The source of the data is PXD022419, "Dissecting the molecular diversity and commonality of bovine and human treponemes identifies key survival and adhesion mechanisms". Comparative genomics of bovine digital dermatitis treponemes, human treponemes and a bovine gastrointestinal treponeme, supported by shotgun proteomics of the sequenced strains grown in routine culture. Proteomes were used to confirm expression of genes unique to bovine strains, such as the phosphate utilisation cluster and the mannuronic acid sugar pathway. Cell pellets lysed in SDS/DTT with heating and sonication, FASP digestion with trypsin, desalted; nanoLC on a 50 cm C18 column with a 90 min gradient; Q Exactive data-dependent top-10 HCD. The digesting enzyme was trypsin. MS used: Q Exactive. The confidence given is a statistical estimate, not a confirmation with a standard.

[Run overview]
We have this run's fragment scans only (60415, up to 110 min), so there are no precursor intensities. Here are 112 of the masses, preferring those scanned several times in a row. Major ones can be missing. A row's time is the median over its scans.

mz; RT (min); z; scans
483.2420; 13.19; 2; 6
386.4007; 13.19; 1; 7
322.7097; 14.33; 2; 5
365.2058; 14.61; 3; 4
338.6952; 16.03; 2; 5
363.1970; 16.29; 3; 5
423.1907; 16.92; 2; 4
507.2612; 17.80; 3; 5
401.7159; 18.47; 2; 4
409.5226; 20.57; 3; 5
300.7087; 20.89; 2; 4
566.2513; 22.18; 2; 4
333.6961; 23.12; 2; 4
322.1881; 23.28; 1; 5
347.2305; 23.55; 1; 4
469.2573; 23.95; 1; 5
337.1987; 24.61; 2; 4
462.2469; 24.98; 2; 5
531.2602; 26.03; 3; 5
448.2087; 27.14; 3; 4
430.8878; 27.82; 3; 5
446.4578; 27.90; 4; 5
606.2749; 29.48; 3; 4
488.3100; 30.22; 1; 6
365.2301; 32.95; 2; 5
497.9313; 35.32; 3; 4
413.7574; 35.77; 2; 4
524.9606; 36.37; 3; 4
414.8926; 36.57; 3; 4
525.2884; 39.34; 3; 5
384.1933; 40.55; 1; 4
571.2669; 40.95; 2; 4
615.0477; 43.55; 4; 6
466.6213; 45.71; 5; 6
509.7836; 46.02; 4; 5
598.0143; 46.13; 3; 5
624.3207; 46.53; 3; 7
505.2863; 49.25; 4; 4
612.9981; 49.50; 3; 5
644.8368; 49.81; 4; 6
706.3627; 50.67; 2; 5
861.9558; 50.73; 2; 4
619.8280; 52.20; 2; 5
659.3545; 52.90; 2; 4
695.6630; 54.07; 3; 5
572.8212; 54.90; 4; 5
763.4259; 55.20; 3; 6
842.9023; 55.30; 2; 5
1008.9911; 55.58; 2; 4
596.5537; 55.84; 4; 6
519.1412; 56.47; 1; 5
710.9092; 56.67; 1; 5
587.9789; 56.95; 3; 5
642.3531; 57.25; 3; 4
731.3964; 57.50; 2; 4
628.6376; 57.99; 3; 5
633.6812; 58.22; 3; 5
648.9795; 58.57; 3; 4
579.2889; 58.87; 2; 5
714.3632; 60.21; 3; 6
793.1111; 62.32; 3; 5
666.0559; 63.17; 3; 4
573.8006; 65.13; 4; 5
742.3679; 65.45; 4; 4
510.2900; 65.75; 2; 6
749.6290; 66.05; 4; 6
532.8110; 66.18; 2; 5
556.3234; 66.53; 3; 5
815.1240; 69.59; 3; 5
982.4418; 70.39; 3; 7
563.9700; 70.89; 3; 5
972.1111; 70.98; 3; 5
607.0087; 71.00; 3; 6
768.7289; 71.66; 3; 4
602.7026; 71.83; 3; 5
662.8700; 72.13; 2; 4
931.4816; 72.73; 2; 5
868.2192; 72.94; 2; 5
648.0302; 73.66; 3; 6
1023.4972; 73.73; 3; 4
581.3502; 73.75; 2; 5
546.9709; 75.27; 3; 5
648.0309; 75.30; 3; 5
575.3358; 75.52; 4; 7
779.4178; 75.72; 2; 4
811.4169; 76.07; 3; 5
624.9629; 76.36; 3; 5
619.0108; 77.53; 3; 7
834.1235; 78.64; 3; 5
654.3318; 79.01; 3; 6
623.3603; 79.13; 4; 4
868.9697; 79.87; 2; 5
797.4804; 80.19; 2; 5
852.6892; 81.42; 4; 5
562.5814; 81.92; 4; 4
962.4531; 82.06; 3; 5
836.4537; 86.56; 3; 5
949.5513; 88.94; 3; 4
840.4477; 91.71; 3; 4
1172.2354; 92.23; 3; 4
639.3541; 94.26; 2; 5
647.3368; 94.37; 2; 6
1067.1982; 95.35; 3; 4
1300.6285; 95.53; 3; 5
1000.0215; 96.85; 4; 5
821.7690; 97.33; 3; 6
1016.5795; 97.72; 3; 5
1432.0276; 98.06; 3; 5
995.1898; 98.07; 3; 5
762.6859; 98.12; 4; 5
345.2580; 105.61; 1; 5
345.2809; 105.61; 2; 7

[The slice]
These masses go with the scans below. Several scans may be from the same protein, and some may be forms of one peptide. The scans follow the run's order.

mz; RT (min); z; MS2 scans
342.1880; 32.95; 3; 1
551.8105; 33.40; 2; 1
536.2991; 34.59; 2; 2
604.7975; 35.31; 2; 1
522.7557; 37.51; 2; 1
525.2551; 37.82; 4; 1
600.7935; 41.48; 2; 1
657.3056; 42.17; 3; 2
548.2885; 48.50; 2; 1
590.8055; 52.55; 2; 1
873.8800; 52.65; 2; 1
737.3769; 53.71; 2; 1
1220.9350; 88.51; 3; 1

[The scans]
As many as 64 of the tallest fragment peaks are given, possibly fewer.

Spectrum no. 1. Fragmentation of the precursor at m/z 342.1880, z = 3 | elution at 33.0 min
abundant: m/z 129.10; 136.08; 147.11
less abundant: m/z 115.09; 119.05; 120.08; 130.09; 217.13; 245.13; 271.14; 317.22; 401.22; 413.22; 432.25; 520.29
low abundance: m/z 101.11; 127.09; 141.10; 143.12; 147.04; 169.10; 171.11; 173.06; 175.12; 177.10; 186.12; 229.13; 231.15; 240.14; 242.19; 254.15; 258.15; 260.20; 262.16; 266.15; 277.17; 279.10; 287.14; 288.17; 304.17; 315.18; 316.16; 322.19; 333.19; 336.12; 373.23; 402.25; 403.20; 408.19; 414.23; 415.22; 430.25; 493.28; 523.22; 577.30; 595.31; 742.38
Matches:
1) GKPFYDGLK, 0.99
From: peptidylprolyl isomerase (FUT82_07790, A0A0B7GSI1, Treponema phagedenis)
Ion assignments:
ion	m/z
immonium K	101.11
immonium F	120.08
y1-H2O+	129.10
y1-NH3+	130.09
immonium Y	136.08
int. GL-CO	143.12
y1+	147.11
b2-NH3+	169.10
int. GL	171.11
int. DG	173.06
b2+	186.12
int. PF-CO	217.13
y2-H2O+	242.19
int. PF	245.13
y2+	260.20
b3-NH3+	266.15
int. YD	279.10
y3+	317.22
int. YDG	336.12
int. KPF	373.23
a4+	402.25
int. PFY	408.19
b4-NH3+	413.22
y4-H2O+	414.23
y4-NH3+	415.22
b4+	430.25
y4+	432.25
int. PFYD	523.22
y5-H2O+	577.30
y5+	595.31
y6+	742.38

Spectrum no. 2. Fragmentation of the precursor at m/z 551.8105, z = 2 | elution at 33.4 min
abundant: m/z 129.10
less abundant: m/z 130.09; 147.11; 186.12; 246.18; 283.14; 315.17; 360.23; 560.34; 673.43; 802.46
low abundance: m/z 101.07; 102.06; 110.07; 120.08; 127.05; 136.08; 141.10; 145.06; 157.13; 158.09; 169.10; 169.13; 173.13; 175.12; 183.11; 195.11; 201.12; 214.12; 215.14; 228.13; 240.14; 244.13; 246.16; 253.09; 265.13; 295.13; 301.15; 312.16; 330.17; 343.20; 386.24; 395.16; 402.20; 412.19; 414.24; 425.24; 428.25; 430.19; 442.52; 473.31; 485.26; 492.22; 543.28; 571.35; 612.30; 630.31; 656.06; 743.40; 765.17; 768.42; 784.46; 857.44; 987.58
Matches:
1) KAKEEAEAVK, 0.35
2) SLAVGDKVGEK, 0.15
More than one peptide fits the precursor and some of the fragments.
From: CoA-substrate-specific enzyme activase (HMPREF9195_02258, A0AA87NP30, Treponema medium), if the peptide is right
Ion assignments, assuming the first:
ion	m/z
immonium E	102.06
y1-H2O+	129.10
y1-NH3+	130.09
y1+	147.11
b2-NH3+	183.11
y2+	246.18
y6-NH3++	315.17
y4-H2O+	428.25
b8+	857.44

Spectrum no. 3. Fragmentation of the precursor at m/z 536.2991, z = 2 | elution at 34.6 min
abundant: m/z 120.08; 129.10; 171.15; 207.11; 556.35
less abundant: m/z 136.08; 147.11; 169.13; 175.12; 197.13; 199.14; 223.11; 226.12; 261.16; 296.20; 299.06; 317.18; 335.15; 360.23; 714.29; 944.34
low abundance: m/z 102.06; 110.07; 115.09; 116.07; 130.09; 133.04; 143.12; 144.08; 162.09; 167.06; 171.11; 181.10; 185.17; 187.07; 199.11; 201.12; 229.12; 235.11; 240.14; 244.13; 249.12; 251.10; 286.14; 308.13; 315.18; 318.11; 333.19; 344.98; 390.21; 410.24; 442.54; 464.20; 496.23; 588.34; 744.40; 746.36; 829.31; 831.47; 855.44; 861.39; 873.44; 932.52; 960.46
Matches:
1) VVEGMPVVNK, 0.99
From: peptidylprolyl isomerase (FUT82_07790, A0A0B7GSI1, Treponema phagedenis)
Ion assignments:
ion	m/z
immonium E	102.06
y1-H2O+	129.10
y1-NH3+	130.09
y1+	147.11
a2+	171.15
b2+	199.14
y2-NH3+	244.13
y2+	261.16
int. VEG	286.14
int. PVV	296.20
int. EGM	318.11
y3+	360.23
int. PVVN	410.24
y5+	556.35
y7+	744.40
y8-H2O+	855.44
y8+	873.44
Likely co-fragmented peptide: SFEGIKDDSYEC(cam)R, charge 3, m/z 535.90; its peaks: y1+ 175.12, b2+ 235.11, y2+ 335.15, y3+ 464.20, y5+ 714.29, y6+ 829.31, y7+ 944.34

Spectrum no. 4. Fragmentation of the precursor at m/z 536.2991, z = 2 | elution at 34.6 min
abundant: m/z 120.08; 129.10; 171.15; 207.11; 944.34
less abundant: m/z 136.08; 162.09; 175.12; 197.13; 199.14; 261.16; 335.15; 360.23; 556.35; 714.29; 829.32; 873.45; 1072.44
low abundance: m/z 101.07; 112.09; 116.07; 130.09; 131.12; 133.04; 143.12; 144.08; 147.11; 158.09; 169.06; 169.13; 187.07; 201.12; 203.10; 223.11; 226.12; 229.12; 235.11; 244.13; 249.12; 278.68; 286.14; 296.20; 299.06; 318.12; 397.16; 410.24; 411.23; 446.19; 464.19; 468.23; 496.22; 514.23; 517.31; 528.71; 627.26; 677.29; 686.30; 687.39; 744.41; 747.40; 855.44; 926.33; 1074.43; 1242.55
Same precursor as scan 3 and at about the same time. Recurring here: that scan's b2+, y1+, y2+, y3+, y5+, y7+ and y8+.
Matches:
1) VVEGMPVVNK, 0.99
From: peptidylprolyl isomerase (FUT82_07790, A0A0B7GSI1, Treponema phagedenis)
Ion assignments:
ion	m/z
y1-H2O+	129.10
y1-NH3+	130.09
y1+	147.11
a2+	171.15
b2+	199.14
y2-NH3+	244.13
y2+	261.16
y5++	278.68
int. VEG	286.14
int. PVV	296.20
y3+	360.23
int. PVVN	410.24
y5+	556.35
y6+	687.39
y7+	744.41
y8-H2O+	855.44
y8+	873.45
Likely co-fragmented peptide: SFEGIKDDSYEC(cam)R, charge 3, m/z 535.90; its peaks: y1+ 175.12, b2+ 235.11, y2+ 335.15, y3+ 464.19, y4+ 627.26, y5+ 714.29, y6+ 829.32, y7+ 944.34, y8+ 1072.44, y10+ 1242.55

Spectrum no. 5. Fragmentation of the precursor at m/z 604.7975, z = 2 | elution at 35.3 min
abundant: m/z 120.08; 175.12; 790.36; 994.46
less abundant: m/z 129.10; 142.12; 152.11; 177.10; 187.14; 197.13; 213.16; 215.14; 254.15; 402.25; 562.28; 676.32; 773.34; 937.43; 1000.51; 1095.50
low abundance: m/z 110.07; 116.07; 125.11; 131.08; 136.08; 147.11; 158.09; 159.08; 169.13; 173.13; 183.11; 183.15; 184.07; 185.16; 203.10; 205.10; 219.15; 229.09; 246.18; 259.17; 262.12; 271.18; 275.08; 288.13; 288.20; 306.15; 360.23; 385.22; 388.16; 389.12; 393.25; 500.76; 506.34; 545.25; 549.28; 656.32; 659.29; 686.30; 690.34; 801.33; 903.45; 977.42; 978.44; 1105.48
Matches:
1) LTGFNNC(cam)NIR, 0.99
From: Pentapeptide repeat family protein (FUT82_07005, A0A0B7H1J5, Treponema phagedenis)
Ion assignments:
ion	m/z
immonium F	120.08
int. TG-CO	131.08
y1-NH3+	158.09
int. TG	159.08
y1+	175.12
int. GF-CO	177.10
a2+	187.14
b2-H2O+	197.13
int. GF	205.10
b2+	215.14
int. NN	229.09
b3-H2O+	254.15
int. FN	262.12
y2-NH3+	271.18
int. NC(cam)	275.08
int. TGF-H2O	288.13
y2+	288.20
int. TGF	306.15
y3-NH3+	385.22
int. C(cam)NI	388.16
int. NNC(cam)	389.12
y3+	402.25
y4-NH3+	545.25
y4+	562.28
y5-NH3+	659.29
y5+	676.32
y6-NH3+	773.34
y6+	790.36
y7+	937.43
y8-NH3+	977.42
y8+	994.46
y9+	1095.50

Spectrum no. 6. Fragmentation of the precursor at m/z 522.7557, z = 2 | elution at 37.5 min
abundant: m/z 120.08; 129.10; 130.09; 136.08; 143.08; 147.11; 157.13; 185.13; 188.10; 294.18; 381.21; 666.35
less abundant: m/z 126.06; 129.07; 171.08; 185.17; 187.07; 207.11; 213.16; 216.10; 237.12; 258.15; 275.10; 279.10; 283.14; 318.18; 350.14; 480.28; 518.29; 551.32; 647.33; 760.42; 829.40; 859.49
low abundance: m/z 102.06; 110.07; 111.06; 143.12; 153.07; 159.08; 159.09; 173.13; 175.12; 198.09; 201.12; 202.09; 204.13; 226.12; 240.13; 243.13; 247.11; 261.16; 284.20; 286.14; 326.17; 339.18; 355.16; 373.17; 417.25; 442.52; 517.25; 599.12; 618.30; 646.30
Matches:
1) NTYDAVSFK, 0.99
From: Pentapeptide repeat family protein (FUT82_07005, A0A0B7H1J5, Treponema phagedenis)
Ion assignments:
ion	m/z
immonium F	120.08
y1-H2O+	129.10
y1-NH3+	130.09
immonium Y	136.08
y1+	147.11
a2+	188.10
b2-H2O+	198.09
b2+	216.10
int. AVS-H2O	240.13
int. AVS	258.15
int. DAV	286.14
y2+	294.18
int. YDA	350.14
int. DAVS	373.17
y3+	381.21
y4+	480.28
y5+	551.32
y6+	666.35
Likely co-fragmented peptide: AIVLETVGNK, charge 2, m/z 522.31; its peaks: b2+ 185.13, y2+ 261.16, b3+ 284.20, y3+ 318.18, y4+ 417.25, y5+ 518.29, y6+ 647.33, y7+ 760.42, y8+ 859.49

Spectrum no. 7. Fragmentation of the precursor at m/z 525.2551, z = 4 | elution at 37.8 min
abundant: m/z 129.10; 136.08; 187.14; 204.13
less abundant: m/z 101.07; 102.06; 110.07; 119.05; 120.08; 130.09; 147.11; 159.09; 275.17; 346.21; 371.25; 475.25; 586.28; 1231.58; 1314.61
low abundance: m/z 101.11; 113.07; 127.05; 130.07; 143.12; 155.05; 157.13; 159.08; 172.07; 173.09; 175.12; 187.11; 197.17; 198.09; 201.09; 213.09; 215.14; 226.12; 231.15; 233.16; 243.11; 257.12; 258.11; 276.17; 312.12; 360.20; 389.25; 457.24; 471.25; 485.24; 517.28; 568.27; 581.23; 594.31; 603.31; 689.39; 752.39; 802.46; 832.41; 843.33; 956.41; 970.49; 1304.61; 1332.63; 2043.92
Matches:
1) KFIADQEHFDTYQEAAGK, 0.99
From: peptidylprolyl isomerase (FUT82_07790, A0A0B7GSI1, Treponema phagedenis)
Ion assignments:
ion	m/z
immonium Q	101.07
a1+	101.11
immonium E	102.06
immonium H	110.07
immonium F	120.08
y1-H2O+	129.10
y1-NH3+	130.09
immonium Y	136.08
y1+	147.11
int. EA-CO	173.09
y2-NH3+	187.11
int. EA	201.09
y2+	204.13
int. QE	258.11
y3+	275.17
b2+	276.17
y4+	346.21
b3-H2O+	371.25
b3+	389.25
y5-H2O+	457.24
y5+	475.25
b8++	485.24
y6-NH3+	586.28
y6+	603.31
b7+	832.41
b10+	1231.58
b11-H2O+	1314.61
b11+	1332.63
Likely co-fragmented peptide: GNAEWNFSAPHGAGR, charge 3, m/z 524.25; its peaks: b2+ 172.07, y1+ 175.12, b3+ 243.11, y4+ 360.20, y6+ 594.31, y8+ 752.39

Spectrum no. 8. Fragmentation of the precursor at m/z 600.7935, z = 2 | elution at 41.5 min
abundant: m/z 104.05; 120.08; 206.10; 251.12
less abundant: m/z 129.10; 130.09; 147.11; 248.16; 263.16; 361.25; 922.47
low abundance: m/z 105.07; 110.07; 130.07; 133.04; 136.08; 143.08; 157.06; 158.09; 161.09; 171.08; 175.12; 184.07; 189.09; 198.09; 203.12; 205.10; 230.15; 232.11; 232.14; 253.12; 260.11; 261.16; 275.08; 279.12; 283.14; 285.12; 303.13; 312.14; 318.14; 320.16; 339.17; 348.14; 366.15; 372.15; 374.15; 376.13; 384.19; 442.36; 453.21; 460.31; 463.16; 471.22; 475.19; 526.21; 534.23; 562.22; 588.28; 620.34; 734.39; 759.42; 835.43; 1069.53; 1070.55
Matches:
1) MFSTNC(cam)VLTK, 0.99
From: Pentapeptide repeat family protein (FUT82_07005, A0A0B7H1J5, Treponema phagedenis)
Ion assignments:
ion	m/z
immonium M	104.05
immonium F	120.08
y1-H2O+	129.10
y1-NH3+	130.09
immonium C(cam)	133.04
y1+	147.11
int. ST-CO	161.09
int. ST-H2O	171.08
int. ST	189.09
y2-H2O+	230.15
int. C(cam)V-CO	232.11
y2+	248.16
a2+	251.12
int. C(cam)V	260.11
int. NC(cam)	275.08
b2+	279.12
int. STN-H2O	285.12
int. STN	303.13
b3-H2O+	348.14
y3+	361.25
b3+	366.15
int. NC(cam)V	374.15
int. TNC(cam)	376.13
y4+	460.31
int. STNC(cam)	463.16
y5+	620.34
y6+	734.39
y7+	835.43
y8+	922.47
y9+	1069.53

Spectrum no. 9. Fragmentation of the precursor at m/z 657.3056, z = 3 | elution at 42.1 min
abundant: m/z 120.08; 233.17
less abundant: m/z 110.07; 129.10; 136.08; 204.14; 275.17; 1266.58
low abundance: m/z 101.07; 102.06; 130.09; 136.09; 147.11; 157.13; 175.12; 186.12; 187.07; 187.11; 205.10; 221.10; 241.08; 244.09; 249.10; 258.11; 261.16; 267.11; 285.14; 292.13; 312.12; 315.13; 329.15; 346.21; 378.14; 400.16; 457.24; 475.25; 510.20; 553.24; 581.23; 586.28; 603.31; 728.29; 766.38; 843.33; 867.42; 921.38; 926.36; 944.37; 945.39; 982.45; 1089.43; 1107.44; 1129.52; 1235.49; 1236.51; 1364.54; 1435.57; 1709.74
Against scan 7, the neutral mass is about 128.10 Da lighter. Shared peaks include that scan's y1+, y2+, y3+, y4+, y5+ and y6+. Moved by the same mass: that scan's b3+ to 261.16 (b2+ here).
Matches:
1) FIADQEHFDTYQEAAGK, 0.99
From: peptidylprolyl isomerase (FUT82_07790, A0A0B7GSI1, Treponema phagedenis)
Ion assignments:
ion	m/z
immonium Q	101.07
immonium E	102.06
immonium H	110.07
immonium F	120.08
y1-H2O+	129.10
y1-NH3+	130.09
immonium Y	136.08
y1+	147.11
y2-H2O+	186.12
int. AD	187.07
y2-NH3+	187.11
y2+	204.14
a2+	233.17
int. DQ	244.09
int. EH-H2O	249.10
int. QE	258.11
b2+	261.16
int. EH	267.11
y3+	275.17
int. HF	285.14
int. YQ	292.13
int. ADQ	315.13
int. QEA	329.15
y4+	346.21
int. HFD	400.16
y5-H2O+	457.24
y5+	475.25
int. DQEH	510.20
y6-NH3+	586.28
y6+	603.31
y7+	766.38
y8+	867.42
y9+	982.45
y10+	1129.52
y11+	1266.58
y15+	1709.74

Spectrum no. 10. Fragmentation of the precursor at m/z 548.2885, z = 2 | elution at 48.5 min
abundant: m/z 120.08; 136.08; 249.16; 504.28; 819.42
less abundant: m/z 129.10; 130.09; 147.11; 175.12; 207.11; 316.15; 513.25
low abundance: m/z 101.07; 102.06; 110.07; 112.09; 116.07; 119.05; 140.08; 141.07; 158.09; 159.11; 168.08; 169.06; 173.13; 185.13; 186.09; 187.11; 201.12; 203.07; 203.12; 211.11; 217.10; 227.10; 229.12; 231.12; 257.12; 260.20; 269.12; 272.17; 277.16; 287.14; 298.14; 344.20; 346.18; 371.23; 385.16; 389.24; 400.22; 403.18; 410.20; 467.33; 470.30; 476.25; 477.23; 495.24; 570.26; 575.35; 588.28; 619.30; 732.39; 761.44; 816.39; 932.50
Matches:
1) YISLDSIER, 0.99
From: Helix-turn-helix transcriptional regulator (FUT82_12500, A0AAE6IUT1, Treponema phagedenis)
Ion assignments:
ion	m/z
immonium E	102.06
immonium R-NH3	112.09
immonium Y	136.08
y1-NH3+	158.09
int. IS-CO	173.13
y1+	175.12
int. IS	201.12
int. DS	203.07
int. LD	229.12
a2+	249.16
b2+	277.16
y2-NH3+	287.14
b3-H2O+	346.18
y3-NH3+	400.22
int. SLDS	403.18
y4+	504.28
y5+	619.30
y6+	732.39
y7+	819.42
y8+	932.50

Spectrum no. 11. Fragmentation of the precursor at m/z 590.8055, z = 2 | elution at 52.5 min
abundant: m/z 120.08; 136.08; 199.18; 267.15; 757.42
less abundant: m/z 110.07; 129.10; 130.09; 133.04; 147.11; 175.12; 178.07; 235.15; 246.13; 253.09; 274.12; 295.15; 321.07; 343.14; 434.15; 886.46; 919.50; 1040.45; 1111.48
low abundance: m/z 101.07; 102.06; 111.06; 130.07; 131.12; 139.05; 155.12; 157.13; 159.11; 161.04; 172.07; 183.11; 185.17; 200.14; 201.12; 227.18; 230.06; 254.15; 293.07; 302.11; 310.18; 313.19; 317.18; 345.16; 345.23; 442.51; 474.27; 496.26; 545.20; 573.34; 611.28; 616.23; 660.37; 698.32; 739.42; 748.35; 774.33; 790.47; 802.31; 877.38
Matches:
1) FFEPSVEGLR, 0.99
From: RNA methyltransferase, TrmH family, group 1 (FUT82_16490, A0A0B7GZE3, Treponema phagedenis)
Ion assignments:
ion	m/z
immonium E	102.06
immonium F	120.08
y1+	175.12
a2+	267.15
b2+	295.15
y3+	345.23
y4+	474.27
y5+	573.34
y6+	660.37
y7-H2O+	739.42
y7+	757.42
y8+	886.46
Likely co-fragmented peptide: LLC(cam)C(cam)LAYEHDWYK, charge 3, m/z 590.94; its peaks: y1+ 147.11, b2+ 227.18, y2+ 310.18, y3+ 496.26, y4+ 611.28, y5+ 748.35, y7+ 1040.45, y8+ 1111.48

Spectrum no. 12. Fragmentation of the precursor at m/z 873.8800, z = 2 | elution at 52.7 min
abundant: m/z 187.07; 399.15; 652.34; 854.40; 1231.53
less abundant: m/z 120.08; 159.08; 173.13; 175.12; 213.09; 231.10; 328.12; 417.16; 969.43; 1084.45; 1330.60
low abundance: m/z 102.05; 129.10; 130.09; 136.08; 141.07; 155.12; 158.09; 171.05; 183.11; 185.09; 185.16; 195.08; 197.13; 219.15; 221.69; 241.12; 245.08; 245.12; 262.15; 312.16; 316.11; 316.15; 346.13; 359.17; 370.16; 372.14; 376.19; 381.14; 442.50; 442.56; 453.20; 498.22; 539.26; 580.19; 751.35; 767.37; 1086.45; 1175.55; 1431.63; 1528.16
Matches:
1) ADETVFDDSDLYNSR, 0.99
From: Pentapeptide repeat family protein (FUT82_07005, A0A0B7H1J5, Treponema phagedenis)
Ion assignments:
ion	m/z
immonium E	102.05
immonium F	120.08
immonium Y	136.08
y1-NH3+	158.09
a2+	159.08
y1+	175.12
b2+	187.07
int. ET-H2O	213.09
int. ET	231.10
int. DE	245.08
y2-NH3+	245.12
y2+	262.15
b3+	316.11
int. SDL	316.15
int. DET-H2O	328.12
int. DET	346.13
y3-NH3+	359.17
y3+	376.19
b4-H2O+	399.15
b4+	417.16
b5-H2O+	498.22
y4+	539.26
y5+	652.34
y6+	767.37
y7+	854.40
y8+	969.43
y9+	1084.45
y10+	1231.53
y11+	1330.60
y12+	1431.63

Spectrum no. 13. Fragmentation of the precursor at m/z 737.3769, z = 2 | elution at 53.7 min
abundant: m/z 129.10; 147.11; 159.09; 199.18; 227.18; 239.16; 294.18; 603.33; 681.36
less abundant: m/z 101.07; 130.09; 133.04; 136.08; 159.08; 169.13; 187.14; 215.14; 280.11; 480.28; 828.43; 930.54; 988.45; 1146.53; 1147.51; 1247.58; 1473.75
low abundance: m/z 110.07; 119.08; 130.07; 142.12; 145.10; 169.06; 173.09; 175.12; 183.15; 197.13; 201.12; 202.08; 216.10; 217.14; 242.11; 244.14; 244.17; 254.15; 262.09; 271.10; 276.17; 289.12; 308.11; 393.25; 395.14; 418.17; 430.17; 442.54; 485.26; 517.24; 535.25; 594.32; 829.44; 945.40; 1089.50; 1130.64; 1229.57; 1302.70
Matches:
1) ILTGTC(cam)FSNSVFK, 0.99
From: Pentapeptide repeat family protein (FUT82_07005, A0A0B7H1J5, Treponema phagedenis)
Ion assignments:
ion	m/z
y1-H2O+	129.10
y1-NH3+	130.09
immonium C(cam)	133.04
y1+	147.11
int. TG	159.08
int. LT-CO	187.14
int. LT-H2O	197.13
a2+	199.18
int. SN	202.08
int. LT	215.14
b2+	227.18
int. TC(cam)	262.09
int. SNS-H2O	271.10
y2-H2O+	276.17
int. C(cam)F-CO	280.11
int. SNS	289.12
y2+	294.18
int. C(cam)F	308.11
y3+	393.25
int. C(cam)FS	395.14
y4+	480.28
y5+	594.32
y6+	681.36
y7+	828.43
y8+	988.45
y9+	1089.50
y10+	1146.53
y11-H2O+	1229.57
y11+	1247.58

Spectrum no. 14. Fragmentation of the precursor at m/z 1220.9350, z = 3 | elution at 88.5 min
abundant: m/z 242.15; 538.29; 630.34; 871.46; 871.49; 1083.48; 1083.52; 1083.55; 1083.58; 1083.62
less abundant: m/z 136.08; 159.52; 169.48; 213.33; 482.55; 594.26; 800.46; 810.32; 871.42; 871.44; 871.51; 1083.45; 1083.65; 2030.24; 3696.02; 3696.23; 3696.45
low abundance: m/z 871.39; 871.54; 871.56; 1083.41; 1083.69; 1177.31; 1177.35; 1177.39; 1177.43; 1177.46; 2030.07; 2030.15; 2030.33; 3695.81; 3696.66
Matches: unassigned

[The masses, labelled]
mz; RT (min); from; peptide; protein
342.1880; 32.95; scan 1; GKPFYDGLK; peptidylprolyl isomerase (A0A0B7GSI1)
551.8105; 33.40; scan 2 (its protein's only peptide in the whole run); KAKEEAEAVK (only a guess); CoA-substrate-specific enzyme activase (A0AA87NP30), if the peptide is right (rests on one peptide)
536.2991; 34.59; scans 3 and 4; VVEGMPVVNK; peptidylprolyl isomerase (A0A0B7GSI1)
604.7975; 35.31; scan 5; LTGFNNC(cam)NIR; Pentapeptide repeat family protein (A0A0B7H1J5)
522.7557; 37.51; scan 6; NTYDAVSFK; Pentapeptide repeat family protein (A0A0B7H1J5)
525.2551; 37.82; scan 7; KFIADQEHFDTYQEAAGK; peptidylprolyl isomerase (A0A0B7GSI1)
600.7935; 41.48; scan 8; MFSTNC(cam)VLTK; Pentapeptide repeat family protein (A0A0B7H1J5)
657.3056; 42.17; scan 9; FIADQEHFDTYQEAAGK; peptidylprolyl isomerase (A0A0B7GSI1)
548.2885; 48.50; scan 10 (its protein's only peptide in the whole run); YISLDSIER; Helix-turn-helix transcriptional regulator (A0AAE6IUT1) (rests on one peptide)
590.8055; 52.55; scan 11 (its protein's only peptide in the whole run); FFEPSVEGLR; RNA methyltransferase, TrmH family, group 1 (A0A0B7GZE3) (rests on one peptide)
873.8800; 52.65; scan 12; ADETVFDDSDLYNSR; Pentapeptide repeat family protein (A0A0B7H1J5)
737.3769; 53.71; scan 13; ILTGTC(cam)FSNSVFK; Pentapeptide repeat family protein (A0A0B7H1J5)
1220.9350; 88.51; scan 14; unlabelled; -

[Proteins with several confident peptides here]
- Scans 1, 3, 4, 7 and 9: 4 peptides of peptidylprolyl isomerase (FUT82_07790, A0A0B7GSI1, Treponema phagedenis). These scans cover residues 91-99, 176-185 and 206-223 of its 358 residues.
- Scans 5, 6, 8, 12 and 13: 5 peptides of Pentapeptide repeat family protein (FUT82_07005, A0A0B7H1J5, Treponema phagedenis). These scans cover residues 1-10, 42-54, 113-127, 135-144 and 151-159 of its 175 residues.